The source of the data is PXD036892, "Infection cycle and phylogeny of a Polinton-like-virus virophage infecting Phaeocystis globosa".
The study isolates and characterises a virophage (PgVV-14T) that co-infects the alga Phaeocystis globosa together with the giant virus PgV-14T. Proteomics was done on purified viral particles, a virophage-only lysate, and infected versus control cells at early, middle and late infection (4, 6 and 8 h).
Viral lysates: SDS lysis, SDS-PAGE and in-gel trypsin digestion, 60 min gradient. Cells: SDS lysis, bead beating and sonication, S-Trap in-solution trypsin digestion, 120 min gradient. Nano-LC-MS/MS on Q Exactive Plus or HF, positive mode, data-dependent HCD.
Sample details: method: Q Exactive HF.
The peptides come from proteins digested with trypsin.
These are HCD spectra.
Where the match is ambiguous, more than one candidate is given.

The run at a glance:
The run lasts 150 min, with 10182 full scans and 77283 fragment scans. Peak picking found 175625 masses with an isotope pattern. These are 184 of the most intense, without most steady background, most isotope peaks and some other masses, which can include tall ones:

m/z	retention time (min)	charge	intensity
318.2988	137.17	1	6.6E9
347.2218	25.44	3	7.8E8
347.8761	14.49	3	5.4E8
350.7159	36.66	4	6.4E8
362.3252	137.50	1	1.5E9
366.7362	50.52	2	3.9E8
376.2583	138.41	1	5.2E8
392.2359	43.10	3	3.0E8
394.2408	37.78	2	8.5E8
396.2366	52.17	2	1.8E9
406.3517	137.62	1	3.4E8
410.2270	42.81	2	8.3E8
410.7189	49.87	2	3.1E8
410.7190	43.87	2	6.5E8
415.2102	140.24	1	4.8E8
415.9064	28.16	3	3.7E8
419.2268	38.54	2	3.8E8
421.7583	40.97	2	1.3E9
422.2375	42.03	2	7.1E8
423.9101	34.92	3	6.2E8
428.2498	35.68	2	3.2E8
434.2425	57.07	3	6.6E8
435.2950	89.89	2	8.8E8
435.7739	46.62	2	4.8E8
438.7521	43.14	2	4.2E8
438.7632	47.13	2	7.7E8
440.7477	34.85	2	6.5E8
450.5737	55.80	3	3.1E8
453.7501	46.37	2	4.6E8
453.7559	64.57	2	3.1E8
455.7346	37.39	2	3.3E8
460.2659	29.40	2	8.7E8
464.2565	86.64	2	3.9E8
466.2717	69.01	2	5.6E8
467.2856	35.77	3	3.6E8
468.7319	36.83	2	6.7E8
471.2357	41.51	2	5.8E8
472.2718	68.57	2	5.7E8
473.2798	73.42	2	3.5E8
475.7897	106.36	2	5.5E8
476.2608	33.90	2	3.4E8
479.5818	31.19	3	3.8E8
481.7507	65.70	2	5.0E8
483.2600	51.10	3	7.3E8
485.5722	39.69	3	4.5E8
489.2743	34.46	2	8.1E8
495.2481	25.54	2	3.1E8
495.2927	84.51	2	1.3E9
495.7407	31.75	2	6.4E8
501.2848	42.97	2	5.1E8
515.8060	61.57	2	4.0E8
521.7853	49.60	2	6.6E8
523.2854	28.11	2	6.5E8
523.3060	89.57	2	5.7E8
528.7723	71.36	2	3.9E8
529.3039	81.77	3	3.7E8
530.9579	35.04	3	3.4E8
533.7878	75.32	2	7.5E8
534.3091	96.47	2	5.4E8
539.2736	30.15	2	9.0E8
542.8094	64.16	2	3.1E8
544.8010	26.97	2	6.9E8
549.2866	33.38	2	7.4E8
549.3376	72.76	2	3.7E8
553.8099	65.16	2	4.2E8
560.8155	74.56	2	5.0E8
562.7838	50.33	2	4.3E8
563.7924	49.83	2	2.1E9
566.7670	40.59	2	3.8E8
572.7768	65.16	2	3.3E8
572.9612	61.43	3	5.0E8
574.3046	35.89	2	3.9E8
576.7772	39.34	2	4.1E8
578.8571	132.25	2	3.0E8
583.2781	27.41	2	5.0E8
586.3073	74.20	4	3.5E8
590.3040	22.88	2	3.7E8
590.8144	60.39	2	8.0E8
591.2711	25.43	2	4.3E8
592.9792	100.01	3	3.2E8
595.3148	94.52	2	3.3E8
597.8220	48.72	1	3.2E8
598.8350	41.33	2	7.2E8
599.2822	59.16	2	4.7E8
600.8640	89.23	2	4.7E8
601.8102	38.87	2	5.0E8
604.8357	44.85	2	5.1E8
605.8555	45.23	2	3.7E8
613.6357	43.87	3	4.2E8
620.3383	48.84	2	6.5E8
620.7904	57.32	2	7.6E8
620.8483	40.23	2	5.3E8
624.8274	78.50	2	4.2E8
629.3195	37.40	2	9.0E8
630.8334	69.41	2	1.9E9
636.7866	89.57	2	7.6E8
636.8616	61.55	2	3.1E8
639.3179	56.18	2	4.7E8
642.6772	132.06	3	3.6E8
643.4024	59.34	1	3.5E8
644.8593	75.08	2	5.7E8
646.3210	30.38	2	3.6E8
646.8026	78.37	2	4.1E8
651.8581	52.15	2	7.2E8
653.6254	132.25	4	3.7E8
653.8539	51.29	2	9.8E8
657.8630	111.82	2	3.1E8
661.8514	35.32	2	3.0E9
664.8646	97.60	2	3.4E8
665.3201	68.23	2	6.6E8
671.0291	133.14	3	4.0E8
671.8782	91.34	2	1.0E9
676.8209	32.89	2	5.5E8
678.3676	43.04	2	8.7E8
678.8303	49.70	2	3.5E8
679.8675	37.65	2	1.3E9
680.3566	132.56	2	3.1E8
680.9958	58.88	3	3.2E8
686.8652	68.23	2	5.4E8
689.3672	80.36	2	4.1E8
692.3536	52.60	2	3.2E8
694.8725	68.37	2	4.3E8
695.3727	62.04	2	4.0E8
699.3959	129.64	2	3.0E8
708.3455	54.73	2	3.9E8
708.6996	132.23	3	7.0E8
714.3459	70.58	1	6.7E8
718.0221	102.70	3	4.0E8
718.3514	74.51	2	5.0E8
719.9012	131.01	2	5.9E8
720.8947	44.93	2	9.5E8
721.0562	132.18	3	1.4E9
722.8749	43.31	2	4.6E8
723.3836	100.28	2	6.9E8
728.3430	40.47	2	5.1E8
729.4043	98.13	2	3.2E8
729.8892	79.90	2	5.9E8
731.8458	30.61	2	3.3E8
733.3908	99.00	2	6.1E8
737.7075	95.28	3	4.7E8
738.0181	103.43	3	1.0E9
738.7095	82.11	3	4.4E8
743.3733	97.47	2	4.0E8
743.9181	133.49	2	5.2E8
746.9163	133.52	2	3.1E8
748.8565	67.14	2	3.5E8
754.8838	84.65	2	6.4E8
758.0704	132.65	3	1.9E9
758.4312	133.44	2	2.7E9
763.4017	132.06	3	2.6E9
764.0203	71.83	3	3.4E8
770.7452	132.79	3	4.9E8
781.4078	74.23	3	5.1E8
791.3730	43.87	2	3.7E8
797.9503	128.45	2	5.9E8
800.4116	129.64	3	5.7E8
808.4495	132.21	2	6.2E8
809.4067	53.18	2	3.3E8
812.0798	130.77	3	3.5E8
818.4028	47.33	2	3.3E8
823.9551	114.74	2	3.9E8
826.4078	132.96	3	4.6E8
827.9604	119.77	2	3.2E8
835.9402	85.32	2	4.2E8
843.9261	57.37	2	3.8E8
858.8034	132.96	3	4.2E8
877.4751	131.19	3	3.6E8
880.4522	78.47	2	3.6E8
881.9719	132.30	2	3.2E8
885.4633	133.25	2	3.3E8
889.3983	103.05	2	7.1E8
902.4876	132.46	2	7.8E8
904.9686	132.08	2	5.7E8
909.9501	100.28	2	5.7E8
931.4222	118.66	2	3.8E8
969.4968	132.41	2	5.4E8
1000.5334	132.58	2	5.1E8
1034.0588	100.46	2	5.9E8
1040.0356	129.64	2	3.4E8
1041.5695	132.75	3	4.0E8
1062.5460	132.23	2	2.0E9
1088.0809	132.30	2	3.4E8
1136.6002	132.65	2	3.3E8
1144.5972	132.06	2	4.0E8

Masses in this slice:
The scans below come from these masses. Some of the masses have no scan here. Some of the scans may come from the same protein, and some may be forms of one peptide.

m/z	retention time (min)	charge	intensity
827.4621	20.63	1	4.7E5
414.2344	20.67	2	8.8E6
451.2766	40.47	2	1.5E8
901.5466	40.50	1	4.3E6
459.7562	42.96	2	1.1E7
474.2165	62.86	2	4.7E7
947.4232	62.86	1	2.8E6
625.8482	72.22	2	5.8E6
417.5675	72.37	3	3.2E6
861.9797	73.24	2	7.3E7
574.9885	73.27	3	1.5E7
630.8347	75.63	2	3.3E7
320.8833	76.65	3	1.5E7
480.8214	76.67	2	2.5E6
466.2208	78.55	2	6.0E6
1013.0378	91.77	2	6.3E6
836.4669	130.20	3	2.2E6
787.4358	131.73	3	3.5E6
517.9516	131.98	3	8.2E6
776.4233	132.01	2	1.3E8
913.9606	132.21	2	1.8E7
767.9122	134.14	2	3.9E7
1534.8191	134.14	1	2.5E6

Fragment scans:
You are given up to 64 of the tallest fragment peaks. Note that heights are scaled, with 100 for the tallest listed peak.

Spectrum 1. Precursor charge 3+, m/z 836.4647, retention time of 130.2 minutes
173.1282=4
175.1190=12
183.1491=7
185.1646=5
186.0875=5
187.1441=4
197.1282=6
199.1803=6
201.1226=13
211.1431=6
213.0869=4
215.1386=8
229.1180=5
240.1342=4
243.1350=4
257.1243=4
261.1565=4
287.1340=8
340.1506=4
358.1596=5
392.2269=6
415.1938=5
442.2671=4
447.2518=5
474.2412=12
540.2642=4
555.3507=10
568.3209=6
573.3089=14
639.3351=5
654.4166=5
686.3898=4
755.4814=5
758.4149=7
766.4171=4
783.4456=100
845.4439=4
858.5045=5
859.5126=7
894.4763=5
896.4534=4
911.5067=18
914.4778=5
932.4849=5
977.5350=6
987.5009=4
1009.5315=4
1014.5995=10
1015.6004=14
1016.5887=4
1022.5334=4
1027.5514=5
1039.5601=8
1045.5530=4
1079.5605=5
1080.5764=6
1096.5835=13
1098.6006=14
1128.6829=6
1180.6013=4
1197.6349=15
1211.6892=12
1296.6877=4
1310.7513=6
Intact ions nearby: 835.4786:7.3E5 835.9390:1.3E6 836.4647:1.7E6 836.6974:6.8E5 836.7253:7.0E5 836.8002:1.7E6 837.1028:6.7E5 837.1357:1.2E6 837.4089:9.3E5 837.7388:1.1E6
Fragment annotation:
| m/z | ion |
|---|---|
| 175.1190 | y1 |
| 474.2412 | y4 |
| 573.3089 | y5 |
| 686.3898 | y6 |
| 783.4456 | y7 |
| 392.2269 | y7++ |
| 911.5067 | y8 |
| 1039.5601 | y9 |
| 1096.5835 | y10 |
| 1197.6349 | y11 |
| 1296.6877 | y12 |
| 243.1350 | b2 |
| 358.1596 | b3 |
| 914.4778 | b8 |
| 1027.5514 | b9 |
| 1098.6006 | b10 |
| 1211.6892 | b11 |
| 1310.7513 | b12 |
| 766.4171 | y7-NH3 |
| 894.4763 | y8-NH3 |
| 1022.5334 | y9-NH3 |
| 1079.5605 | y10-NH3 |
| 1180.6013 | y11-NH3 |
| 340.1506 | b3-H2O |
| 639.3351 | b6-H2O |
| 1080.5764 | b10-H2O |
| 215.1386 | a2 |
| 173.1282 | internal SI-CO |
| 183.1491 | internal PI-CO |
| 186.0875 | internal GQ |
| 201.1226 | internal SI |
| 211.1431 | internal PI |
| 229.1180 | internal LD |
| 257.1243 | internal QQ |
| 287.1340 | internal TGQ |
| 415.1938 | internal TGQQ |
| 442.2671 | internal KELA |
Top hit: ELDVSIKELAIVTGQQPIVNNAR (99%)
Source protein: Large ribosomal subunit protein uL5c (rpl5, R9ZS03, Phaeocystis globosa)

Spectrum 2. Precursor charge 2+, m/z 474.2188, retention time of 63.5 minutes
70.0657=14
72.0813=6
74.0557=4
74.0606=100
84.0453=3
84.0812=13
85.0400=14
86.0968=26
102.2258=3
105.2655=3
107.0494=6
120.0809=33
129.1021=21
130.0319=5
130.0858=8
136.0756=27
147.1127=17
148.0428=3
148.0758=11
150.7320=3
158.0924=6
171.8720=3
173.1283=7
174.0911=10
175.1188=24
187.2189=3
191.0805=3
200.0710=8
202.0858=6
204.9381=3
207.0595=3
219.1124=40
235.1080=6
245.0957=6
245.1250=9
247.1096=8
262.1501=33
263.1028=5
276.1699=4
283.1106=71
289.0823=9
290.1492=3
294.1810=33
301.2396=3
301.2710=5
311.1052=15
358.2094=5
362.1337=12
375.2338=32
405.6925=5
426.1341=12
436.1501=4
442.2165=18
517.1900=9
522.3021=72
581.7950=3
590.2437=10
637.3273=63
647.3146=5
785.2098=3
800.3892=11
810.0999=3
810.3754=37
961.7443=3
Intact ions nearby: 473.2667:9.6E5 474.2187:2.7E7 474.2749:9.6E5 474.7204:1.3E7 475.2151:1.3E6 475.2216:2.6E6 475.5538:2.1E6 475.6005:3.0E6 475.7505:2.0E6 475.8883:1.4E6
Fragment annotation:
| m/z | ion |
|---|---|
| 175.1188 | y1 |
| 262.1501 | y2 |
| 375.2338 | y3 |
| 522.3021 | y4 |
| 637.3273 | y5 |
| 800.3892 | y6 |
| 311.1052 | b2 |
| 426.1341 | b3 |
| 158.0924 | y1-NH3 |
| 245.1250 | y2-NH3 |
| 358.2094 | y3-NH3 |
| 362.1337 | b3-CH4SO |
| 283.1106 | a2 |
| 442.2165 | parent-CH4SO++ |
| 235.1080 | internal DF-CO |
| 263.1028 | internal DF |
| 86.0968 | imm L/I |
| 120.0809 | imm F |
| 136.0756 | imm Y |
Top hit: M(+15.99)YDFLSR (99%)
Source protein: Large ribosomal subunit protein uL5c (rpl5, R9ZS03, Phaeocystis globosa)

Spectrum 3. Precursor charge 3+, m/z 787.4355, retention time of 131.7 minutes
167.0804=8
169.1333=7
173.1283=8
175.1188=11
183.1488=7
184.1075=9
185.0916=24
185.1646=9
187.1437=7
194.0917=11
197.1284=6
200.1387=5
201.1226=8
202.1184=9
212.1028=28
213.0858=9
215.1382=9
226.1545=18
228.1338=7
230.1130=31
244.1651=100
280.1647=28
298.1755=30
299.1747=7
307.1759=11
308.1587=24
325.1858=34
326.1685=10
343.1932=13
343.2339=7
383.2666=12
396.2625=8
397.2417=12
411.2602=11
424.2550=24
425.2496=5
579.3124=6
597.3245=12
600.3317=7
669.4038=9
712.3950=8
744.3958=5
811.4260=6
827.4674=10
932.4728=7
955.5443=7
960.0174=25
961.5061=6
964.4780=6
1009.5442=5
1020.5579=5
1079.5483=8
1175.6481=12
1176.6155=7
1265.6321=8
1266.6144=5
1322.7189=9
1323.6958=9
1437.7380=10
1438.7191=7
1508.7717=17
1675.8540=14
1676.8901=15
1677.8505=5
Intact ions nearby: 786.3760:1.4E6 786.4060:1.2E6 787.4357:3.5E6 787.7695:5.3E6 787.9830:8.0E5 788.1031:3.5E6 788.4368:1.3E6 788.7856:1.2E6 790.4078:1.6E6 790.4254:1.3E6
Fragment annotation:
| m/z | ion |
|---|---|
| 244.1651 | y2 |
| 343.2339 | y3 |
| 600.3317 | y5 |
| 827.4674 | y7 |
| 955.5443 | y8 |
| 1175.6481 | y10 |
| 1322.7189 | y11 |
| 1437.7380 | y12 |
| 1508.7717 | y13 |
| 811.4260 | y14++ |
| 960.0174 | y17++ |
| 230.1130 | b2 |
| 343.1932 | b3 |
| 1009.5442 | b18++ |
| 226.1545 | y2-H2O |
| 579.3124 | y10-H2O++ |
| 212.1028 | b2-H2O |
| 213.0858 | b2-NH3 |
| 325.1858 | b3-H2O |
| 326.1685 | b3-NH3 |
| 424.2550 | b4-H2O |
| 1020.5579 | b10-H2O |
| 202.1184 | a2 |
| 167.0804 | internal PS-H2O |
| 169.1333 | internal VP-CO |
| 173.1283 | internal SL-CO |
| 185.0916 | internal PS |
| 187.1437 | internal TI-CO |
| 197.1284 | internal VP |
| 200.1387 | internal NI-CO |
| 201.1226 | internal SL |
| 215.1382 | internal TI |
| 228.1338 | internal NI |
| 280.1647 | internal PSL-H2O |
| 298.1755 | internal PSL |
| 397.2417 | internal IVPS |
| 411.2602 | internal TIVP |
| 597.3245 | internal PSLIAD |
Top hit: QTIVPSLIADFGYKNIEQVPK (99%)
Source protein: Large ribosomal subunit protein uL5c (rpl5, R9ZS03, Phaeocystis globosa)

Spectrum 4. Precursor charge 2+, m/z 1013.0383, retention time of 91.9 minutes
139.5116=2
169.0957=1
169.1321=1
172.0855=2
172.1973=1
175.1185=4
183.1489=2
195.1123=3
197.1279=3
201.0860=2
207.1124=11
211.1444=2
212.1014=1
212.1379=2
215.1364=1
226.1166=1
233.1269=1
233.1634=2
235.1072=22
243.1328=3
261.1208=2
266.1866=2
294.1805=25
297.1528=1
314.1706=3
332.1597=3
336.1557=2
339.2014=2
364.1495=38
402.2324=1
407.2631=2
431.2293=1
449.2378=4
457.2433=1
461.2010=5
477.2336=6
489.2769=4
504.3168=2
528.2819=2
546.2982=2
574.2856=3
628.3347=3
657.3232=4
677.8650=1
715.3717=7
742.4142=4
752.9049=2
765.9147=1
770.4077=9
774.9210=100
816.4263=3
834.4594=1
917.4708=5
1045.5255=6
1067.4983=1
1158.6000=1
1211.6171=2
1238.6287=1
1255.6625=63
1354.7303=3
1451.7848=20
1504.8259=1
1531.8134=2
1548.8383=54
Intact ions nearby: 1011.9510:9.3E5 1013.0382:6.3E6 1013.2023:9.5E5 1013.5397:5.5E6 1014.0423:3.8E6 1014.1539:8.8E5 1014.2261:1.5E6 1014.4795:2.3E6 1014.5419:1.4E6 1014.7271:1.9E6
Fragment annotation: none made
Top hit: no reliable match

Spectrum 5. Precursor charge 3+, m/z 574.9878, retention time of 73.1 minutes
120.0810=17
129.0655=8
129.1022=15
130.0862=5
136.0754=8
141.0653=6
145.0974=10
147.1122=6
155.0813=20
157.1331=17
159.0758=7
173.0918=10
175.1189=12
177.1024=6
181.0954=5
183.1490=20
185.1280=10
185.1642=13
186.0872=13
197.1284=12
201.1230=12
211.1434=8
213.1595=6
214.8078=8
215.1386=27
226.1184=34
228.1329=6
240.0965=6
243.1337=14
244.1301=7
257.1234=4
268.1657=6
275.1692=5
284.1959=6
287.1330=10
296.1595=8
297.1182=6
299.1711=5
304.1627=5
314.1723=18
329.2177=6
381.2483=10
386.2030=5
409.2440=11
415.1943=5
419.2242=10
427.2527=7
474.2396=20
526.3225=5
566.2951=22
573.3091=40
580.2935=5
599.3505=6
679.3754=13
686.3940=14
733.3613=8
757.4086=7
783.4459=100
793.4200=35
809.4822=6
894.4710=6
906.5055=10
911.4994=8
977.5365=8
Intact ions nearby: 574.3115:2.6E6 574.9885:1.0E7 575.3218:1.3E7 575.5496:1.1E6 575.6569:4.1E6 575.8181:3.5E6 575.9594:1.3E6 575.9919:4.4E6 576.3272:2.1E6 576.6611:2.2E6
Relative to scan 1, the neutral mass is about 784.43 Da lighter. Recurring here: that scan's b2, y1, y4, y5, y6, y7 and y8. Shifted by that mass: scan 1's b10 to 314.1723 (b3 here), b11 to 427.2527 (b4 here), b12 to 526.3225 (b5 here).
Fragment annotation:
| m/z | ion |
|---|---|
| 175.1189 | y1 |
| 474.2396 | y4 |
| 573.3091 | y5 |
| 686.3940 | y6 |
| 783.4459 | y7 |
| 911.4994 | y8 |
| 243.1337 | b2 |
| 314.1723 | b3 |
| 427.2527 | b4 |
| 526.3225 | b5 |
| 894.4710 | y8-NH3 |
| 296.1595 | b3-H2O |
| 409.2440 | b4-H2O |
| 215.1386 | a2 |
| 284.1959 | internal AIV |
| 287.1330 | internal TGQ |
| 386.2030 | internal VTGQ |
| 415.1943 | internal TGQQ |
Top hit: ELAIVTGQQPIVNNAR (99%)
Source protein: Large ribosomal subunit protein uL5c (rpl5, R9ZS03, Phaeocystis globosa)

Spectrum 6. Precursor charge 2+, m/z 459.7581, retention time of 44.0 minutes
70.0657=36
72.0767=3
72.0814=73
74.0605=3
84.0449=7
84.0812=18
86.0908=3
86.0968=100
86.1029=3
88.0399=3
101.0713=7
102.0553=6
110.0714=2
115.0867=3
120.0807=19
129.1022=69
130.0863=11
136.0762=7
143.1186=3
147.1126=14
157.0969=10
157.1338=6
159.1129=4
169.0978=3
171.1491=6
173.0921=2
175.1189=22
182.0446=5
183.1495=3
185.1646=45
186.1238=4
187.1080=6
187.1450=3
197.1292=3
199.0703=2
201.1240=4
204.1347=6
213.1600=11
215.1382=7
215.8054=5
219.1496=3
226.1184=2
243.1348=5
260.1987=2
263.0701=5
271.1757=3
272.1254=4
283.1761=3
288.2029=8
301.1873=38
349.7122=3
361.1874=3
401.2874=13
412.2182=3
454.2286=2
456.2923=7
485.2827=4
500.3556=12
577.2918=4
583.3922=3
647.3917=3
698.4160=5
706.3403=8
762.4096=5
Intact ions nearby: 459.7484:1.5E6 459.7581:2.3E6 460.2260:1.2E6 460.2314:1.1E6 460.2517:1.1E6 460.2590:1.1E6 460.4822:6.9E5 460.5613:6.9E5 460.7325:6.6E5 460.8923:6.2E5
Fragment annotation:
| m/z | ion |
|---|---|
| 175.1189 | y1 |
| 288.2029 | y2 |
| 401.2874 | y3 |
| 500.3556 | y4 |
| 647.3917 | y5 |
| 157.0969 | b2 |
| 272.1254 | b3 |
| 271.1757 | y2-NH3 |
| 583.3922 | y5-CH4SO |
| 698.4160 | y6-CH4SO |
| 454.2286 | b5-CH4SO |
| 129.1022 | a2 |
| 185.1646 | internal VI-CO |
| 213.1600 | internal VI |
| 263.0701 | internal DM(+15.99) |
| 72.0814 | imm V |
| 86.0968 | imm L/I |
| 88.0399 | imm D |
Top hit: GVDM(+15.99)VIIR (99%)
Source protein: 3-isopropylmalate dehydrogenase (PANT1444_LOCUS9131, A0A7S0EIB8, Phaeocystis antarctica)

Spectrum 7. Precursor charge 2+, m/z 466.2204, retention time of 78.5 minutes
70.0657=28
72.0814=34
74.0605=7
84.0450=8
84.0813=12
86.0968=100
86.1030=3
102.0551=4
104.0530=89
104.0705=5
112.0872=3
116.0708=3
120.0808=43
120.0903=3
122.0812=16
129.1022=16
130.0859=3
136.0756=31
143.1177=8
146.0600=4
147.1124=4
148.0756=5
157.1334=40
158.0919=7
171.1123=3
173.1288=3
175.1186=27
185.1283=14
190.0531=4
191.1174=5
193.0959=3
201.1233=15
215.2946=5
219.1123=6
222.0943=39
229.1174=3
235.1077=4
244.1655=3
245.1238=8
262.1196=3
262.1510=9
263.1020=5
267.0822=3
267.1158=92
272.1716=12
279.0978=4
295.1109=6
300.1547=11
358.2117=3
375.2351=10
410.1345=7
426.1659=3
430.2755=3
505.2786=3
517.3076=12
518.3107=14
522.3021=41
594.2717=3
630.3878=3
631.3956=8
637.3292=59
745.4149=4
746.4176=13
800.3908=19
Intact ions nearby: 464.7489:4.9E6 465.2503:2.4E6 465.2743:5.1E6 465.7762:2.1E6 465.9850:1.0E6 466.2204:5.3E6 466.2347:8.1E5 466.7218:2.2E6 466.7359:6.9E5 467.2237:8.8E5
Compared with scan 2, the neutral mass is about 16.00 Da lighter. Recurring here: scan 2's y1, y2, y3, y4, y5 and y6. Shifted by that mass: scan 2's b2 to 295.1109, b3 to 410.1345.
Fragment annotation:
| m/z | ion |
|---|---|
| 175.1186 | y1 |
| 262.1510 | y2 |
| 375.2351 | y3 |
| 522.3021 | y4 |
| 637.3292 | y5 |
| 800.3908 | y6 |
| 295.1109 | b2 |
| 410.1345 | b3 |
| 158.0919 | y1-NH3 |
| 245.1238 | y2-NH3 |
| 358.2117 | y3-NH3 |
| 505.2786 | y4-NH3 |
| 267.1158 | a2 |
| 173.1288 | internal LS-CO |
| 201.1233 | internal LS |
| 235.1077 | internal DF-CO |
| 263.1020 | internal DF |
| 279.0978 | internal YD |
| 426.1659 | internal YDF |
| 86.0968 | imm L/I |
| 104.0530 | imm M |
| 112.0872 | imm R-NH3 |
| 120.0808 | imm F |
| 136.0756 | imm Y |
Top hit: MYDFLSR (99%)
Source protein: Large ribosomal subunit protein uL5c (rpl5, R9ZS03, Phaeocystis globosa)

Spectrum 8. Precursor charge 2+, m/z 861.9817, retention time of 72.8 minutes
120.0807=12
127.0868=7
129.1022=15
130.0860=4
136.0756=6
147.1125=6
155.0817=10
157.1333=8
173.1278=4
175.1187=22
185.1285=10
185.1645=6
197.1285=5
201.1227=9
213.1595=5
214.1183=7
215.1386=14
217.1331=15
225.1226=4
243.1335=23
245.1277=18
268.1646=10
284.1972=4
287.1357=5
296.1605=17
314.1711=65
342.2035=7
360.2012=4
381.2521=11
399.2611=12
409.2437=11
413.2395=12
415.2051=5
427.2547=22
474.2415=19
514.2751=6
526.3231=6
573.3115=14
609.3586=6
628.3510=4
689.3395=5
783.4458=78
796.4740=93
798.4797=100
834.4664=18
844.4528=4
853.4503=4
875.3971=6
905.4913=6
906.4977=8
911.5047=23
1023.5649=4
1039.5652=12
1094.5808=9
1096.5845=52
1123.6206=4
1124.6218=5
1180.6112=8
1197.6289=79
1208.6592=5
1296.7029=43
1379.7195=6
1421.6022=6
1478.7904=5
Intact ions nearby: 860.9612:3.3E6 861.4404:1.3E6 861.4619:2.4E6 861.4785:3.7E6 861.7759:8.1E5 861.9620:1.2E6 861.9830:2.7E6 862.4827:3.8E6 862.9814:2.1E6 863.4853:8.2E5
The same neutral mass as scan 5, in a different charge state and at about the same time. The peaks in common include scan 5's b3, b4, b5, y1, y4, y5, y7 and y8.
Fragment annotation:
| m/z | ion |
|---|---|
| 175.1187 | y1 |
| 360.2012 | y3 |
| 474.2415 | y4 |
| 573.3115 | y5 |
| 783.4458 | y7 |
| 911.5047 | y8 |
| 1039.5652 | y9 |
| 1096.5845 | y10 |
| 1197.6289 | y11 |
| 1296.7029 | y12 |
| 243.1335 | b2 |
| 314.1711 | b3 |
| 427.2547 | b4 |
| 526.3231 | b5 |
| 1180.6112 | y11-NH3 |
| 225.1226 | b2-H2O |
| 296.1605 | b3-H2O |
| 409.2437 | b4-H2O |
| 609.3586 | b6-H2O |
| 215.1386 | a2 |
| 399.2611 | a4 |
| 157.1333 | internal LA-CO |
| 173.1278 | internal VT-CO |
| 185.1285 | internal LA |
| 185.1645 | internal IV-CO |
| 201.1227 | internal VT |
| 213.1595 | internal IV |
| 214.1183 | internal VN |
| 284.1972 | internal AIV |
| 287.1357 | internal TGQ |
Top hit: ELAIVTGQQPIVNNAR (99%)
Source protein: Large ribosomal subunit protein uL5c (rpl5, R9ZS03, Phaeocystis globosa)

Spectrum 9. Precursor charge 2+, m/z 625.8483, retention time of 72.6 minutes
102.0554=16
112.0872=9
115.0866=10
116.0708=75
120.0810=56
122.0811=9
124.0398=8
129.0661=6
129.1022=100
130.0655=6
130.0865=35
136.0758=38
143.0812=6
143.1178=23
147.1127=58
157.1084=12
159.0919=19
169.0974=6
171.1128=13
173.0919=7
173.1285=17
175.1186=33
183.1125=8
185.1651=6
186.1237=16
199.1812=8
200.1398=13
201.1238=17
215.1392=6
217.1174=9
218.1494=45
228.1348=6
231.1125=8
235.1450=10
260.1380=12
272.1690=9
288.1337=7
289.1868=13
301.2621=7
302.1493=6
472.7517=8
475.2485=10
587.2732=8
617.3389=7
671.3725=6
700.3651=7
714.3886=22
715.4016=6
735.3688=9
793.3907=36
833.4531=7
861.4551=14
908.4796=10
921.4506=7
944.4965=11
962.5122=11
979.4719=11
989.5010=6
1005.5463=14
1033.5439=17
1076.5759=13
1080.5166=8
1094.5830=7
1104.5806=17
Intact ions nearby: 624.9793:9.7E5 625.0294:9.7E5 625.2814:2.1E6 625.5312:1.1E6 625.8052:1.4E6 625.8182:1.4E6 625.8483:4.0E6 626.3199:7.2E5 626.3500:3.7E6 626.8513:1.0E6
Fragment annotation:
| m/z | ion |
|---|---|
| 147.1127 | y1 |
| 218.1494 | y2 |
| 289.1868 | y3 |
| 1094.5830 | y10 |
| 714.3886 | b6 |
| 861.4551 | b7 |
| 962.5122 | b8 |
| 1033.5439 | b9 |
| 1104.5806 | b10 |
| 129.1022 | y1-H2O |
| 130.0865 | y1-NH3 |
| 200.1398 | y2-H2O |
| 201.1238 | y2-NH3 |
| 1076.5759 | y10-H2O |
| 944.4965 | b8-H2O |
| 472.7517 | b8-H2O++ |
| 1005.5463 | a9 |
| 617.3389 | parent-NH3++ |
| 102.0554 | imm E |
| 112.0872 | imm R-NH3 |
| 120.0810 | imm F |
Top hit: RPLEFAFTAAK (99%)
Source protein: 3-isopropylmalate dehydrogenase (PANT1444_LOCUS9131, A0A7S0EIB8, Phaeocystis antarctica)

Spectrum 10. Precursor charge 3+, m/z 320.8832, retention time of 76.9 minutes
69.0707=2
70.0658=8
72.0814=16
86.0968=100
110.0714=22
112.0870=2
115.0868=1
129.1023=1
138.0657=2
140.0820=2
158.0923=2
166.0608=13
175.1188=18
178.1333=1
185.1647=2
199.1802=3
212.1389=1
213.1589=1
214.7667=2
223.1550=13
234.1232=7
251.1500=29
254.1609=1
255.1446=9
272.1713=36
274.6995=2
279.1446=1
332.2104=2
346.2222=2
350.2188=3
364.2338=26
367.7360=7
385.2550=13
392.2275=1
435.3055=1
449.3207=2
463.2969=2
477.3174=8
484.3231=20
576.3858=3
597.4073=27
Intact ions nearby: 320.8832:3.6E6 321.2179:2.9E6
Fragment annotation:
| m/z | ion |
|---|---|
| 175.1188 | y1 |
| 272.1713 | y2 |
| 385.2550 | y3 |
| 484.3231 | y4 |
| 597.4073 | y5 |
| 367.7360 | y6++ |
| 364.2338 | b3 |
| 477.3174 | b4 |
| 576.3858 | b5 |
| 158.0923 | y1-NH3 |
| 254.1609 | y2-H2O |
| 255.1446 | y2-NH3 |
| 346.2222 | b3-H2O |
| 199.1802 | a2 |
| 449.3207 | a4 |
| 185.1647 | internal IV-CO |
| 213.1589 | internal IV |
| 223.1550 | internal IH-CO |
| 251.1500 | internal IH |
| 350.2188 | internal HIV |
| 70.0658 | imm P |
| 72.0814 | imm V |
| 86.0968 | imm L/I |
| 110.0714 | imm H |
| 112.0870 | imm R-NH3 |
Top hit: LIHIVLPR (99%)
Source protein: Large ribosomal subunit protein uL5c (rpl5, R9ZS03, Phaeocystis globosa)

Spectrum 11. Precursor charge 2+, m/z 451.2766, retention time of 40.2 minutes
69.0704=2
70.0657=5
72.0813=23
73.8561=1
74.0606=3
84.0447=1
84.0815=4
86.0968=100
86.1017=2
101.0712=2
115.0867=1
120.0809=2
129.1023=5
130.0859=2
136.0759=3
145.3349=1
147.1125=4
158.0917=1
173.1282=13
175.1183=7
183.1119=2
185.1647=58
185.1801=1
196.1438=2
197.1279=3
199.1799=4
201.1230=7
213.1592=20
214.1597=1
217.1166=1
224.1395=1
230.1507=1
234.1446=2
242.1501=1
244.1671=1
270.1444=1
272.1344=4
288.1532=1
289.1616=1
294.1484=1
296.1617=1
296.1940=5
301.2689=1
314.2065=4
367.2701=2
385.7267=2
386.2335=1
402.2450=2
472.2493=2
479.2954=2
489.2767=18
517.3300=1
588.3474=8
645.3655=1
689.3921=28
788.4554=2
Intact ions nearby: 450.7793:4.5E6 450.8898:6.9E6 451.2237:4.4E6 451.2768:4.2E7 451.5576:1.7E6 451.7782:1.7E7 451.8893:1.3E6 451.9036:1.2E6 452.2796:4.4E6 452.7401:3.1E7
Fragment annotation:
| m/z | ion |
|---|---|
| 175.1183 | y1 |
| 289.1616 | y2 |
| 402.2450 | y3 |
| 489.2767 | y4 |
| 588.3474 | y5 |
| 689.3921 | y6 |
| 788.4554 | y7 |
| 213.1592 | b2 |
| 314.2065 | b3 |
| 158.0917 | y1-NH3 |
| 272.1344 | y2-NH3 |
| 472.2493 | y4-NH3 |
| 385.7267 | y7-H2O++ |
| 296.1940 | b3-H2O |
| 185.1647 | a2 |
| 173.1282 | internal VT-CO |
| 183.1119 | internal VT-H2O |
| 201.1230 | internal VT |
| 270.1444 | internal TVS-H2O |
| 288.1532 | internal TVS |
| 72.0813 | imm V |
| 74.0606 | imm T |
| 86.0968 | imm L/I |
Top hit: IVTVSINR (99%)
Source protein: Large ribosomal subunit protein uL5c (rpl5, R9ZS03, Phaeocystis globosa)

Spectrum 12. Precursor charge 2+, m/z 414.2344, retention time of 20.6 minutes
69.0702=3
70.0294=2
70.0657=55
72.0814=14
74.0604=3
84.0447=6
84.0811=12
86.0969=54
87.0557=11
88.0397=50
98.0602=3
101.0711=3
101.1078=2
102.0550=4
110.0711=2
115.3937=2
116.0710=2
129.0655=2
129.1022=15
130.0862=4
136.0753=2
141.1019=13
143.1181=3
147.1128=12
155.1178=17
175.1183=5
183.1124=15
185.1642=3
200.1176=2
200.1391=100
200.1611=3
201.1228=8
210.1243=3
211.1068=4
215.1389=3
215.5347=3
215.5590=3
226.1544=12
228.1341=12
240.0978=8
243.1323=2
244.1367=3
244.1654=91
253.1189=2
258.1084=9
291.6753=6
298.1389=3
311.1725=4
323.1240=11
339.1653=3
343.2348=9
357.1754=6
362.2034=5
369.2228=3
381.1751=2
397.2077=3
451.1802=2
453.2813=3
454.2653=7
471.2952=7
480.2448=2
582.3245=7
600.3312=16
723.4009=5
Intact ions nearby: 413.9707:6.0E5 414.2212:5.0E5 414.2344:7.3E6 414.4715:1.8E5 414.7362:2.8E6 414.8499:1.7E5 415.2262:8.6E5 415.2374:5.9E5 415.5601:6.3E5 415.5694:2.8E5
Against scan 3, the neutral mass is about 1532.83 Da lighter. Recurring here: that scan's y2, y3 and y5.
Fragment annotation:
| m/z | ion |
|---|---|
| 147.1128 | y1 |
| 244.1654 | y2 |
| 343.2348 | y3 |
| 471.2952 | y4 |
| 600.3312 | y5 |
| 228.1341 | b2 |
| 357.1754 | b3 |
| 129.1022 | y1-H2O |
| 130.0862 | y1-NH3 |
| 226.1544 | y2-H2O |
| 453.2813 | y4-H2O |
| 454.2653 | y4-NH3 |
| 582.3245 | y5-H2O |
| 210.1243 | b2-H2O |
| 211.1068 | b2-NH3 |
| 339.1653 | b3-H2O |
| 87.0557 | a1 |
| 200.1391 | a2 |
| 215.1389 | internal IE-CO |
| 240.0978 | internal EQ-H2O |
| 243.1323 | internal IE |
| 258.1084 | internal EQ |
| 70.0657 | imm P |
| 72.0814 | imm V |
| 84.0447 | imm E-H2O |
| 84.0811 | imm K-NH3 |
| 86.0969 | imm L/I |
| 101.0711 | imm Q |
| 101.1078 | imm K |
| 102.0550 | imm E |
Top hit: NIEQVPK (99%)
Source protein: Large ribosomal subunit protein uL5c (rpl5, R9ZS03, Phaeocystis globosa)

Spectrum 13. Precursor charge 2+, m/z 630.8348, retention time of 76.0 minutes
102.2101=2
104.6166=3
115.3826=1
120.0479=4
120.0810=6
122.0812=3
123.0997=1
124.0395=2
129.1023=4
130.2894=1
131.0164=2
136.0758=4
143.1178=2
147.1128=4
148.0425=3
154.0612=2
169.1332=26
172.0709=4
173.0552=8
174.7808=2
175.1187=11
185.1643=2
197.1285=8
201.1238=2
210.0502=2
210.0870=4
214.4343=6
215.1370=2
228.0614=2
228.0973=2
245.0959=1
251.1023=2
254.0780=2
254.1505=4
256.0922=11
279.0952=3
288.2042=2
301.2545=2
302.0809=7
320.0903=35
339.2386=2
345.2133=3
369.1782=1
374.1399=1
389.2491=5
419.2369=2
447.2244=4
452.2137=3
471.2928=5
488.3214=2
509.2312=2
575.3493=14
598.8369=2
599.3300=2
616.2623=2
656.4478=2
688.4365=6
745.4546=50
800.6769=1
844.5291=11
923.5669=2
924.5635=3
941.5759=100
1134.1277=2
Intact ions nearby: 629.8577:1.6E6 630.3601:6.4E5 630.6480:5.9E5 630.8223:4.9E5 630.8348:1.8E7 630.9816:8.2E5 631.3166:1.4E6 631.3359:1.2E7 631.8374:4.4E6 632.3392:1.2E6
Fragment annotation:
| m/z | ion |
|---|---|
| 175.1187 | y1 |
| 288.2042 | y2 |
| 389.2491 | y3 |
| 488.3214 | y4 |
| 575.3493 | y5 |
| 688.4365 | y6 |
| 745.4546 | y7 |
| 844.5291 | y8 |
| 941.5759 | y9 |
| 471.2928 | y9++ |
| 173.0552 | b2 |
| 320.0903 | b3 |
| 923.5669 | y9-H2O |
| 256.0922 | b3-CH4SO |
| 302.0809 | b3-H2O |
| 452.2137 | b5-CH4SO |
| 509.2312 | b6-CH4SO |
| 598.8369 | parent-CH4SO++ |
| 169.1332 | internal PV-CO |
| 197.1285 | internal PV |
| 201.1238 | internal LS |
| 215.1370 | internal TL |
| 245.0959 | internal M(+15.99)P |
| 254.1505 | internal PVG |
Top hit: DGM(+15.99)PVGLSVTLR (99%)
Source protein: Large ribosomal subunit protein uL5c (rpl5, R9ZS03, Phaeocystis globosa)

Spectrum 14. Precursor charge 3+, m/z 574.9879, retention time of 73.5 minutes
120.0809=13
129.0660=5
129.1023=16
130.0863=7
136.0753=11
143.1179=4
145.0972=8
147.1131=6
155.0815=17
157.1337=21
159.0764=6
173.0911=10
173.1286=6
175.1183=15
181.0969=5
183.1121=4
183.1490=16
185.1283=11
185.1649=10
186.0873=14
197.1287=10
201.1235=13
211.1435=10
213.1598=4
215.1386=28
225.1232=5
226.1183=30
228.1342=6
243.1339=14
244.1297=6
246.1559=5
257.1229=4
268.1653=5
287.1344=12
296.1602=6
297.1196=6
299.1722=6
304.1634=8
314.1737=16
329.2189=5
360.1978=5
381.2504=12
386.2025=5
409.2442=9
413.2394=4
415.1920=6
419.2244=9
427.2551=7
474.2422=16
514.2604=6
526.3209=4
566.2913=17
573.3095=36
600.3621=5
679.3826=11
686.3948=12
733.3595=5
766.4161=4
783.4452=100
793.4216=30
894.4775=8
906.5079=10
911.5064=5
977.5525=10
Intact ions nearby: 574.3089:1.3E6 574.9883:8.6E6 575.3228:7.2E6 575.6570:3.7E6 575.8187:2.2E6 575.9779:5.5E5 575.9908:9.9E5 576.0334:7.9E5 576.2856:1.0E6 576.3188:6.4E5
The same precursor as scan 5 and at about the same time. Recurring here: scan 5's b4, b5, y1, y4, y5, y6, y7 and y8.
Fragment annotation:
| m/z | ion |
|---|---|
| 175.1183 | y1 |
| 246.1559 | y2 |
| 360.1978 | y3 |
| 474.2422 | y4 |
| 573.3095 | y5 |
| 686.3948 | y6 |
| 783.4452 | y7 |
| 911.5064 | y8 |
| 243.1339 | b2 |
| 314.1737 | b3 |
| 427.2551 | b4 |
| 526.3209 | b5 |
| 766.4161 | y7-NH3 |
| 894.4775 | y8-NH3 |
| 225.1232 | b2-H2O |
| 296.1602 | b3-H2O |
| 409.2442 | b4-H2O |
| 215.1386 | a2 |
| 287.1344 | internal TGQ |
| 386.2025 | internal VTGQ |
| 415.1920 | internal TGQQ |
Top hit: ELAIVTGQQPIVNNAR (99%)
Source protein: Large ribosomal subunit protein uL5c (rpl5, R9ZS03, Phaeocystis globosa)

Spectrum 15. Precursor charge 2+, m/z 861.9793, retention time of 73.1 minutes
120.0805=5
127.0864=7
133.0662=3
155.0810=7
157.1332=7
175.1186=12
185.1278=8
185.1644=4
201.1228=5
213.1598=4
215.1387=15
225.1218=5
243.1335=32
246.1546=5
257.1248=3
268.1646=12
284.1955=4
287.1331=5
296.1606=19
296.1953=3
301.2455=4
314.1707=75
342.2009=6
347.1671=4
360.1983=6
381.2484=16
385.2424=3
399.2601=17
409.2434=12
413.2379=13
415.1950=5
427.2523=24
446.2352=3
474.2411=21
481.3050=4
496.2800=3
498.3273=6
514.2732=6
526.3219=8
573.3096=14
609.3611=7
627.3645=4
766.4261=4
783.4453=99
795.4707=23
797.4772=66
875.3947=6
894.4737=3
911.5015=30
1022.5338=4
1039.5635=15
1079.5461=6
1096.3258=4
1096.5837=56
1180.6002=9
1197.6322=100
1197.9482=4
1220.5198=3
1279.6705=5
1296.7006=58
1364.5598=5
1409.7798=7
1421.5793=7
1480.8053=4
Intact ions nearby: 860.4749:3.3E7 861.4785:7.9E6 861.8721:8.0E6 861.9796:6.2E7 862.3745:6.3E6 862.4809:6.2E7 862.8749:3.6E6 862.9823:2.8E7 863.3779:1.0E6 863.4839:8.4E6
Same neutral mass as scan 14, at another charge and at about the same time. Shared peaks include that scan's b5, y1, y2, y3, y4, y5, y7 and y8.
Fragment annotation:
| m/z | ion |
|---|---|
| 175.1186 | y1 |
| 246.1546 | y2 |
| 360.1983 | y3 |
| 474.2411 | y4 |
| 573.3096 | y5 |
| 783.4453 | y7 |
| 911.5015 | y8 |
| 1039.5635 | y9 |
| 1096.5837 | y10 |
| 1197.6322 | y11 |
| 1296.7006 | y12 |
| 1409.7798 | y13 |
| 243.1335 | b2 |
| 314.1707 | b3 |
| 427.2523 | b4 |
| 526.3219 | b5 |
| 627.3645 | b6 |
| 766.4261 | y7-NH3 |
| 894.4737 | y8-NH3 |
| 1022.5338 | y9-NH3 |
| 1180.6002 | y11-NH3 |
| 1279.6705 | y12-NH3 |
| 225.1218 | b2-H2O |
| 296.1606 | b3-H2O |
| 409.2434 | b4-H2O |
| 609.3611 | b6-H2O |
| 215.1387 | a2 |
| 399.2601 | a4 |
| 498.3273 | a5 |
| 157.1332 | internal LA-CO |
| 185.1278 | internal LA |
| 185.1644 | internal IV-CO |
| 201.1228 | internal VT |
| 213.1598 | internal IV |
| 257.1248 | internal QQ |
| 284.1955 | internal AIV |
| 287.1331 | internal TGQ |
| 385.2424 | internal AIVT |
| 415.1950 | internal TGQQ |
Top hit: ELAIVTGQQPIVNNAR (99%)
Source protein: Large ribosomal subunit protein uL5c (rpl5, R9ZS03, Phaeocystis globosa)

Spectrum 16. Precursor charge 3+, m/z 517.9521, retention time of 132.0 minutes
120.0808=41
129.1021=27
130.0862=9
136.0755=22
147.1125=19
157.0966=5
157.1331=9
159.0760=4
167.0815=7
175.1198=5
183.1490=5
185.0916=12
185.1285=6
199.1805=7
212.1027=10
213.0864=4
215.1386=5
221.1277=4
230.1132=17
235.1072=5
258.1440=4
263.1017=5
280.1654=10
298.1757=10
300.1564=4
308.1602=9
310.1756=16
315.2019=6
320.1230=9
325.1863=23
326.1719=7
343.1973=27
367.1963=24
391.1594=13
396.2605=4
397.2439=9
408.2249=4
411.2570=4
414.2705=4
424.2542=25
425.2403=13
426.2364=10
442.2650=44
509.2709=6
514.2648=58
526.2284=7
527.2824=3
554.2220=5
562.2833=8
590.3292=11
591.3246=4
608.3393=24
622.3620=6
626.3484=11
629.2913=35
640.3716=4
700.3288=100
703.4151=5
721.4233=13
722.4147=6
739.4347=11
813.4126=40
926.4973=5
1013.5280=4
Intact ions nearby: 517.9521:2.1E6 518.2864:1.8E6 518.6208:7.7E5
Against scan 3, this peptide measures about 808.45 Da lighter. The peaks in common include scan 3's b2 and b3. Moved by the same mass: scan 3's y10 to 367.1963 (y3 here), y11 to 514.2648 (y4 here), y12 to 629.2913 (y5 here), y13 to 700.3288 (y6 here).
Fragment annotation:
| m/z | ion |
|---|---|
| 147.1125 | y1 |
| 310.1756 | y2 |
| 367.1963 | y3 |
| 514.2648 | y4 |
| 629.2913 | y5 |
| 700.3288 | y6 |
| 813.4126 | y7 |
| 926.4973 | y8 |
| 1013.5280 | y9 |
| 230.1132 | b2 |
| 343.1973 | b3 |
| 442.2650 | b4 |
| 626.3484 | b6 |
| 739.4347 | b7 |
| 129.1021 | y1-H2O |
| 130.0862 | y1-NH3 |
| 212.1027 | b2-H2O |
| 213.0864 | b2-NH3 |
| 325.1863 | b3-H2O |
| 326.1719 | b3-NH3 |
| 424.2542 | b4-H2O |
| 425.2403 | b4-NH3 |
| 608.3393 | b6-H2O |
| 721.4233 | b7-H2O |
| 315.2019 | a3 |
| 414.2705 | a4 |
| 157.0966 | internal PS-CO |
| 157.1331 | internal IA-CO |
| 167.0815 | internal PS-H2O |
| 185.0916 | internal PS |
| 185.1285 | internal IA |
| 215.1386 | internal TI |
| 235.1072 | internal DF-CO |
| 263.1017 | internal DF |
| 280.1654 | internal PSL-H2O |
| 298.1757 | internal PSL |
| 300.1564 | internal IAD |
| 320.1230 | internal DFG |
| 391.1594 | internal ADFG |
| 397.2439 | internal IVPS |
| 411.2570 | internal TIVP |
| 120.0808 | imm F |
| 136.0755 | imm Y |
Top hit: QTIVPSLIADFGYK (99%)
Source protein: Large ribosomal subunit protein uL5c (rpl5, R9ZS03, Phaeocystis globosa)

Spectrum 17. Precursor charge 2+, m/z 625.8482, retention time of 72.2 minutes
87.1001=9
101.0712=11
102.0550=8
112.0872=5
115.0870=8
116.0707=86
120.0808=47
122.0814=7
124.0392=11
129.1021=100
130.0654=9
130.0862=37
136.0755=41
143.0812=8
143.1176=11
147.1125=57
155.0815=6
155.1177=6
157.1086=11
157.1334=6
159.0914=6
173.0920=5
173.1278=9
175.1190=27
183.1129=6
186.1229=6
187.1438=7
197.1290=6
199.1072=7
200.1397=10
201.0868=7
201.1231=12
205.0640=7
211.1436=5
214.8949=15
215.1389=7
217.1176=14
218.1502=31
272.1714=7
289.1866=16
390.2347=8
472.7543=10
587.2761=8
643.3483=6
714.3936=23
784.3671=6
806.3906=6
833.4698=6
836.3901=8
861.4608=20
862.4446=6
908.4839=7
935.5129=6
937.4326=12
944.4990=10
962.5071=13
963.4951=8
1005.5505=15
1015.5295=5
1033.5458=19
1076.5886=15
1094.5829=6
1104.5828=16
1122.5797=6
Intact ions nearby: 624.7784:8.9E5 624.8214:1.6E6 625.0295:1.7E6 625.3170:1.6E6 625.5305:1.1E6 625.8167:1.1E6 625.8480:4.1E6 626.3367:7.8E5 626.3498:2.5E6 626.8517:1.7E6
The same precursor as scan 9 and at about the same time. The peaks in common include that scan's b7, b8, b9, b10, y1, y2, y3 and y10.
Fragment annotation:
| m/z | ion |
|---|---|
| 147.1125 | y1 |
| 218.1502 | y2 |
| 289.1866 | y3 |
| 390.2347 | y4 |
| 1094.5829 | y10 |
| 714.3936 | b6 |
| 861.4608 | b7 |
| 962.5071 | b8 |
| 1033.5458 | b9 |
| 1104.5828 | b10 |
| 129.1021 | y1-H2O |
| 130.0862 | y1-NH3 |
| 200.1397 | y2-H2O |
| 201.1231 | y2-NH3 |
| 944.4990 | b8-H2O |
| 472.7543 | b8-H2O++ |
| 1015.5295 | b9-H2O |
| 833.4698 | a7 |
| 1005.5505 | a9 |
| 1076.5886 | a10 |
| 102.0550 | imm E |
| 112.0872 | imm R-NH3 |
| 120.0808 | imm F |
Top hit: RPLEFAFTAAK (99%)
Source protein: 3-isopropylmalate dehydrogenase (PANT1444_LOCUS9131, A0A7S0EIB8, Phaeocystis antarctica)

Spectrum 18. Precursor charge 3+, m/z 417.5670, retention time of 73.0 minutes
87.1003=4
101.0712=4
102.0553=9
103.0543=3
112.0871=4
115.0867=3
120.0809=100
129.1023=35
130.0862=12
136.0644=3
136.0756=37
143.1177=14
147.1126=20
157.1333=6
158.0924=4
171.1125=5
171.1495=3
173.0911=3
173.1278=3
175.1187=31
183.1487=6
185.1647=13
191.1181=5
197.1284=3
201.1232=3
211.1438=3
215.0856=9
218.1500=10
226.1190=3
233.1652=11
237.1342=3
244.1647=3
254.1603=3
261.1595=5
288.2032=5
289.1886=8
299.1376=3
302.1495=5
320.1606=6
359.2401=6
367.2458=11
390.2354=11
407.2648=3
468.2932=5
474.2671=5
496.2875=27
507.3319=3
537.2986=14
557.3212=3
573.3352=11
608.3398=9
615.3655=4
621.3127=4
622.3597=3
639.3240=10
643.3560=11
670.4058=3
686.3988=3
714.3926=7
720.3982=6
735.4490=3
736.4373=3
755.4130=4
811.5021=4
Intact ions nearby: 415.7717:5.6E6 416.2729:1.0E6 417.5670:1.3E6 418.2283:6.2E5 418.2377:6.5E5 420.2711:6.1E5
Same neutral mass as scan 17, in a different charge state. Shared peaks include scan 17's b6, y1, y2, y3 and y4.
Fragment annotation:
| m/z | ion |
|---|---|
| 147.1126 | y1 |
| 218.1500 | y2 |
| 289.1886 | y3 |
| 390.2354 | y4 |
| 537.2986 | y5 |
| 608.3398 | y6 |
| 755.4130 | y7 |
| 254.1603 | b2 |
| 367.2458 | b3 |
| 496.2875 | b4 |
| 643.3560 | b5 |
| 714.3926 | b6 |
| 129.1023 | y1-H2O |
| 130.0862 | y1-NH3 |
| 201.1232 | y2-NH3 |
| 237.1342 | b2-NH3 |
| 175.1187 | b3-H2O++ |
| 468.2932 | a4 |
| 615.3655 | a5 |
| 686.3988 | a6 |
| 173.0911 | internal TA |
| 183.1487 | internal PL-CO |
| 211.1438 | internal PL |
| 302.1495 | internal AFT-H2O |
| 320.1606 | internal AFT |
| 102.0553 | imm E |
| 112.0871 | imm R-NH3 |
| 120.0809 | imm F |
Top hit: RPLEFAFTAAK (99%)
Source protein: 3-isopropylmalate dehydrogenase (PANT1444_LOCUS9131, A0A7S0EIB8, Phaeocystis antarctica)

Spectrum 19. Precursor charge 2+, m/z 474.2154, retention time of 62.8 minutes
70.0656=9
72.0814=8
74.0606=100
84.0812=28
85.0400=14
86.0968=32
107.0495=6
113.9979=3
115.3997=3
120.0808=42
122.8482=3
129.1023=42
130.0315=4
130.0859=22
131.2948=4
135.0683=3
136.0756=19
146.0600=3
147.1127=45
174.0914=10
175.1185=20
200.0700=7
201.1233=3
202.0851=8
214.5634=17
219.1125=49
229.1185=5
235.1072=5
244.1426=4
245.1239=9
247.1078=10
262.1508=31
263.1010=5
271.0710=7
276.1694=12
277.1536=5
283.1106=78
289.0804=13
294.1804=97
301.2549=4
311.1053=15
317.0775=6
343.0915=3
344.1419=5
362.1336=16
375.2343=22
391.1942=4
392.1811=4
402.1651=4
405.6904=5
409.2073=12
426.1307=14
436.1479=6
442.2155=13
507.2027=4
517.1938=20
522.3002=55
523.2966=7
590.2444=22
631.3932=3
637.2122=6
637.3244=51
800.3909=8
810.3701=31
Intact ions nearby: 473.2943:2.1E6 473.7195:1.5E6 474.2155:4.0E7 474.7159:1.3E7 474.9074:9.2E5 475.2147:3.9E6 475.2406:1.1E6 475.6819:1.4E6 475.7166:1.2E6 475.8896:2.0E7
The same precursor as scan 2. Recurring here: that scan's b2, b3, y1, y2, y3, y4, y5 and y6.
Fragment annotation:
| m/z | ion |
|---|---|
| 175.1185 | y1 |
| 262.1508 | y2 |
| 375.2343 | y3 |
| 522.3002 | y4 |
| 637.3244 | y5 |
| 800.3909 | y6 |
| 311.1053 | b2 |
| 426.1307 | b3 |
| 244.1426 | y2-H2O |
| 245.1239 | y2-NH3 |
| 247.1078 | b2-CH4SO |
| 362.1336 | b3-CH4SO |
| 283.1106 | a2 |
| 442.2155 | parent-CH4SO++ |
| 86.0968 | imm L/I |
| 120.0808 | imm F |
| 136.0756 | imm Y |
Top hit: M(+15.99)YDFLSR (90%)
Source protein: Large ribosomal subunit protein uL5c (rpl5, R9ZS03, Phaeocystis globosa)

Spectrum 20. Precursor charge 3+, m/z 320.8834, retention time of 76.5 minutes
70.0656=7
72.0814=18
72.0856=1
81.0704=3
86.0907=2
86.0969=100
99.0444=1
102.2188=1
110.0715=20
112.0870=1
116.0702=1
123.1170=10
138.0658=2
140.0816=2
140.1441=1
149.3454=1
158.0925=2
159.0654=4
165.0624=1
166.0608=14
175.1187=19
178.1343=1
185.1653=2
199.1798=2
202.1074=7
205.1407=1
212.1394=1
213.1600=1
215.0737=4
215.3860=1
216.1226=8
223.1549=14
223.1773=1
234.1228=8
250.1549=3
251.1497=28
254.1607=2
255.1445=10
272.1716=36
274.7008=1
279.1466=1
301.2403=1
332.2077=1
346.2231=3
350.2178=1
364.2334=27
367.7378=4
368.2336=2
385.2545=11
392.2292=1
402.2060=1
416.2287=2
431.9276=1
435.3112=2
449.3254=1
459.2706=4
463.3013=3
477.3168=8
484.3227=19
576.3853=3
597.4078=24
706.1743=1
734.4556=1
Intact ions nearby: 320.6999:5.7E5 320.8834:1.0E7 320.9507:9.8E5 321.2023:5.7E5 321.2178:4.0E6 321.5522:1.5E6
Same precursor as scan 10 and at about the same time. The peaks in common include scan 10's b4, b5, y1, y2, y3, y4, y5 and y6++.
Fragment annotation:
| m/z | ion |
|---|---|
| 175.1187 | y1 |
| 272.1716 | y2 |
| 385.2545 | y3 |
| 484.3227 | y4 |
| 597.4078 | y5 |
| 367.7378 | y6++ |
| 364.2334 | b3 |
| 477.3168 | b4 |
| 576.3853 | b5 |
| 158.0925 | y1-NH3 |
| 254.1607 | y2-H2O |
| 255.1445 | y2-NH3 |
| 346.2231 | b3-H2O |
| 199.1798 | a2 |
| 449.3254 | a4 |
| 185.1653 | internal IV-CO |
| 213.1600 | internal IV |
| 223.1549 | internal IH-CO |
| 251.1497 | internal IH |
| 350.2178 | internal HIV |
| 463.3013 | internal IHIV |
| 70.0656 | imm P |
| 72.0814 | imm V |
| 86.0969 | imm L/I |
| 110.0715 | imm H |
| 112.0870 | imm R-NH3 |
Top hit: LIHIVLPR (99%)
Source protein: Large ribosomal subunit protein uL5c (rpl5, R9ZS03, Phaeocystis globosa)

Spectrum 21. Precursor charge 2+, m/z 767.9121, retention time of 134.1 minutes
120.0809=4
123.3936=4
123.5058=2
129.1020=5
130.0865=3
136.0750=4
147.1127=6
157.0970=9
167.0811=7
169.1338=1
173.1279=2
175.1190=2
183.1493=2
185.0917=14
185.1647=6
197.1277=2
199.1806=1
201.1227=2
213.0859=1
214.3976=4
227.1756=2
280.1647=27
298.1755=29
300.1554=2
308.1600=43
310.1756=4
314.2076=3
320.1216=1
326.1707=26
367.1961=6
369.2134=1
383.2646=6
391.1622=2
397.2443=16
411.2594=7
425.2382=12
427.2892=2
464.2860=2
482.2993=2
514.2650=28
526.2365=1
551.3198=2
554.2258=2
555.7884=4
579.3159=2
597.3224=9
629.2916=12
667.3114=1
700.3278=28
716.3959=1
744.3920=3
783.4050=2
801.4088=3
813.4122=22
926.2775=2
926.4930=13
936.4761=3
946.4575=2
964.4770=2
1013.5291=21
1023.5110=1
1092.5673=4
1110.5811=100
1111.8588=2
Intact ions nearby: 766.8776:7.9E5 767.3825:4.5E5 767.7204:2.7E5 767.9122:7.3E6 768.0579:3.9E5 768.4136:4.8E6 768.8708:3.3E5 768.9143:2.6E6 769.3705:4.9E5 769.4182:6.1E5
Relative to scan 16, this peptide measures about 17.02 Da lighter. Shared peaks include that scan's y2, y3, y4, y5, y6, y7, y8 and y9. Moved by the same mass: scan 16's b2 to 213.0859, b3 to 326.1707, b4 to 425.2382.
Fragment annotation:
| m/z | ion |
|---|---|
| 147.1127 | y1 |
| 310.1756 | y2 |
| 367.1961 | y3 |
| 514.2650 | y4 |
| 629.2916 | y5 |
| 700.3278 | y6 |
| 813.4122 | y7 |
| 926.4930 | y8 |
| 1013.5291 | y9 |
| 1110.5811 | y10 |
| 555.7884 | y10++ |
| 213.0859 | b2 |
| 326.1707 | b3 |
| 425.2382 | b4 |
| 129.1020 | y1-H2O |
| 130.0865 | y1-NH3 |
| 1092.5673 | y10-H2O |
| 308.1600 | b3-H2O |
| 185.0917 | a2 |
| 298.1755 | a3 |
| 397.2443 | a4 |
| 169.1338 | internal VP-CO |
| 173.1279 | internal SL-CO |
| 197.1277 | internal VP |
| 199.1806 | internal LI-CO |
| 201.1227 | internal SL |
| 227.1756 | internal LI |
| 300.1554 | internal IAD |
| 314.2076 | internal TIV |
| 320.1216 | internal DFG |
| 391.1622 | internal ADFG |
| 411.2594 | internal TIVP |
| 482.2993 | internal PSLIA |
| 597.3224 | internal PSLIAD |
| 120.0809 | imm F |
| 136.0750 | imm Y |
Top hit: (-17.03)-QTIVPSLIADFGYK (99%)
Source protein: Large ribosomal subunit protein uL5c (rpl5, R9ZS03, Phaeocystis globosa)

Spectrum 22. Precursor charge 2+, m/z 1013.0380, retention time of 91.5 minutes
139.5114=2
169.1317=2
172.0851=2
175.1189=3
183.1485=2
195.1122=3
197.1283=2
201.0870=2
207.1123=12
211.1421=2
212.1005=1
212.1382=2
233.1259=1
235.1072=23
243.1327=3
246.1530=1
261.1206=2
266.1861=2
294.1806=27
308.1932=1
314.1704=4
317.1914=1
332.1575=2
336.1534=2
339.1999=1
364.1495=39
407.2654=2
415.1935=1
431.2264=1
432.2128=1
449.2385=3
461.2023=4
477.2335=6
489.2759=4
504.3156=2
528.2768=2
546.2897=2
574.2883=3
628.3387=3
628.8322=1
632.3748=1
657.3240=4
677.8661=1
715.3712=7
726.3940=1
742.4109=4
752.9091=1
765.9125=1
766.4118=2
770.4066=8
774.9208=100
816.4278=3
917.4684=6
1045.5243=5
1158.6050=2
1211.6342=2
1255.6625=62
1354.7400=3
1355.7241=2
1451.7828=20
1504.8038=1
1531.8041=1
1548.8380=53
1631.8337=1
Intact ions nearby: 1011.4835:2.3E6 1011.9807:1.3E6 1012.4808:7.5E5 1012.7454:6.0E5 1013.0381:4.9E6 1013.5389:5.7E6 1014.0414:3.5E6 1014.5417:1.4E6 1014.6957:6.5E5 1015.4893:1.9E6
Fragment annotation: none made
Top hit: no peptide assigned

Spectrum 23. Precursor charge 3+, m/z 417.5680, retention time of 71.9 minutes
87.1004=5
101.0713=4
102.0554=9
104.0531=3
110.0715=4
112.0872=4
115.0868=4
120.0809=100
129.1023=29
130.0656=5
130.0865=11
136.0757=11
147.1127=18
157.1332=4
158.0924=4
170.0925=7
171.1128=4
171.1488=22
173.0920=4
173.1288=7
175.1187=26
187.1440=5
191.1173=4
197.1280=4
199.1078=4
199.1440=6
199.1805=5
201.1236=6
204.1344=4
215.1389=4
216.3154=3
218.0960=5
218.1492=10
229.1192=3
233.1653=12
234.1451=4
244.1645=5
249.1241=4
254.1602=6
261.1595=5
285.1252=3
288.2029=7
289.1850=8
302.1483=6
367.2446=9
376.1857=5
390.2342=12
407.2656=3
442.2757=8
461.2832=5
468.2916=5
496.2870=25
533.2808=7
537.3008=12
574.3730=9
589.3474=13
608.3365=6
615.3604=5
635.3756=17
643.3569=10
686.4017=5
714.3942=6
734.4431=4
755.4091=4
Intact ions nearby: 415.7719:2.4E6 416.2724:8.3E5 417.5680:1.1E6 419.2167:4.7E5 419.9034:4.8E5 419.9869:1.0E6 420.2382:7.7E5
The same neutral mass as scan 9, at another charge. Shared peaks include that scan's b6, y1, y2 and y3.
Fragment annotation:
| m/z | ion |
|---|---|
| 147.1127 | y1 |
| 218.1492 | y2 |
| 289.1850 | y3 |
| 390.2342 | y4 |
| 537.3008 | y5 |
| 608.3365 | y6 |
| 755.4091 | y7 |
| 254.1602 | b2 |
| 367.2446 | b3 |
| 496.2870 | b4 |
| 643.3569 | b5 |
| 714.3942 | b6 |
| 129.1023 | y1-H2O |
| 130.0865 | y1-NH3 |
| 201.1236 | y2-NH3 |
| 175.1187 | b3-H2O++ |
| 468.2916 | a4 |
| 615.3604 | a5 |
| 686.4017 | a6 |
| 173.0920 | internal TA |
| 249.1241 | internal FT |
| 102.0554 | imm E |
| 112.0872 | imm R-NH3 |
| 120.0809 | imm F |
Top hit: RPLEFAFTAAK (99%)
Source protein: 3-isopropylmalate dehydrogenase (PANT1444_LOCUS9131, A0A7S0EIB8, Phaeocystis antarctica)

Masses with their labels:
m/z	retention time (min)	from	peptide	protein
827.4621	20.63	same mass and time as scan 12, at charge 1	NIEQVPK	rpl5
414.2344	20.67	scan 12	NIEQVPK	rpl5
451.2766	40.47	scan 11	IVTVSINR	rpl5
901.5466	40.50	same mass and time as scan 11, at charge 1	IVTVSINR	rpl5
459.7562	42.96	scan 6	GVDM(+15.99)VIIR	3-isopropylmalate dehydrogenase (A0A7S0EIB8)
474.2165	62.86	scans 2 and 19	M(+15.99)YDFLSR	rpl5
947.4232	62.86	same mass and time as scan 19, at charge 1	M(+15.99)YDFLSR	rpl5
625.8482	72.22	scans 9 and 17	RPLEFAFTAAK	3-isopropylmalate dehydrogenase (A0A7S0EIB8)
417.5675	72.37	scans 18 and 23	RPLEFAFTAAK	3-isopropylmalate dehydrogenase (A0A7S0EIB8)
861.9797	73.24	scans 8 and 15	ELAIVTGQQPIVNNAR	rpl5
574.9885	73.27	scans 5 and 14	ELAIVTGQQPIVNNAR	rpl5
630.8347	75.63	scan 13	DGM(+15.99)PVGLSVTLR	rpl5
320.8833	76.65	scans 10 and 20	LIHIVLPR	rpl5
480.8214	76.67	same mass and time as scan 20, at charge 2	LIHIVLPR	rpl5
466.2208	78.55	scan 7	MYDFLSR	rpl5
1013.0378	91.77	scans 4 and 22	no label	-
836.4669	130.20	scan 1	ELDVSIKELAIVTGQQPIVNNAR	rpl5
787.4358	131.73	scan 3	QTIVPSLIADFGYKNIEQVPK	rpl5
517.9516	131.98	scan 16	QTIVPSLIADFGYK	rpl5
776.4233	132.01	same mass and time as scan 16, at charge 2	QTIVPSLIADFGYK	rpl5
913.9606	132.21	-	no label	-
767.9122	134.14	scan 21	(-17.03)-QTIVPSLIADFGYK	rpl5
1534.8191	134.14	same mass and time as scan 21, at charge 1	(-17.03)-QTIVPSLIADFGYK	rpl5

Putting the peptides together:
- Scans 1, 2, 3, 5, 7, 8, 10, 11, 12, 13, 14, 15, 16, 19, 20 and 21: 9 peptides of Large ribosomal subunit protein uL5c (rpl5, R9ZS03, Phaeocystis globosa). These scans cover residues 11-39, 50-72, 82-93 and 97-111 of its 181 residues.
- Scans 6, 9, 17, 18 and 23: 2 peptides of 3-isopropylmalate dehydrogenase (PANT1444_LOCUS9131, A0A7S0EIB8, Phaeocystis antarctica). These scans cover residues 170-177 and 208-218 of its 398 residues.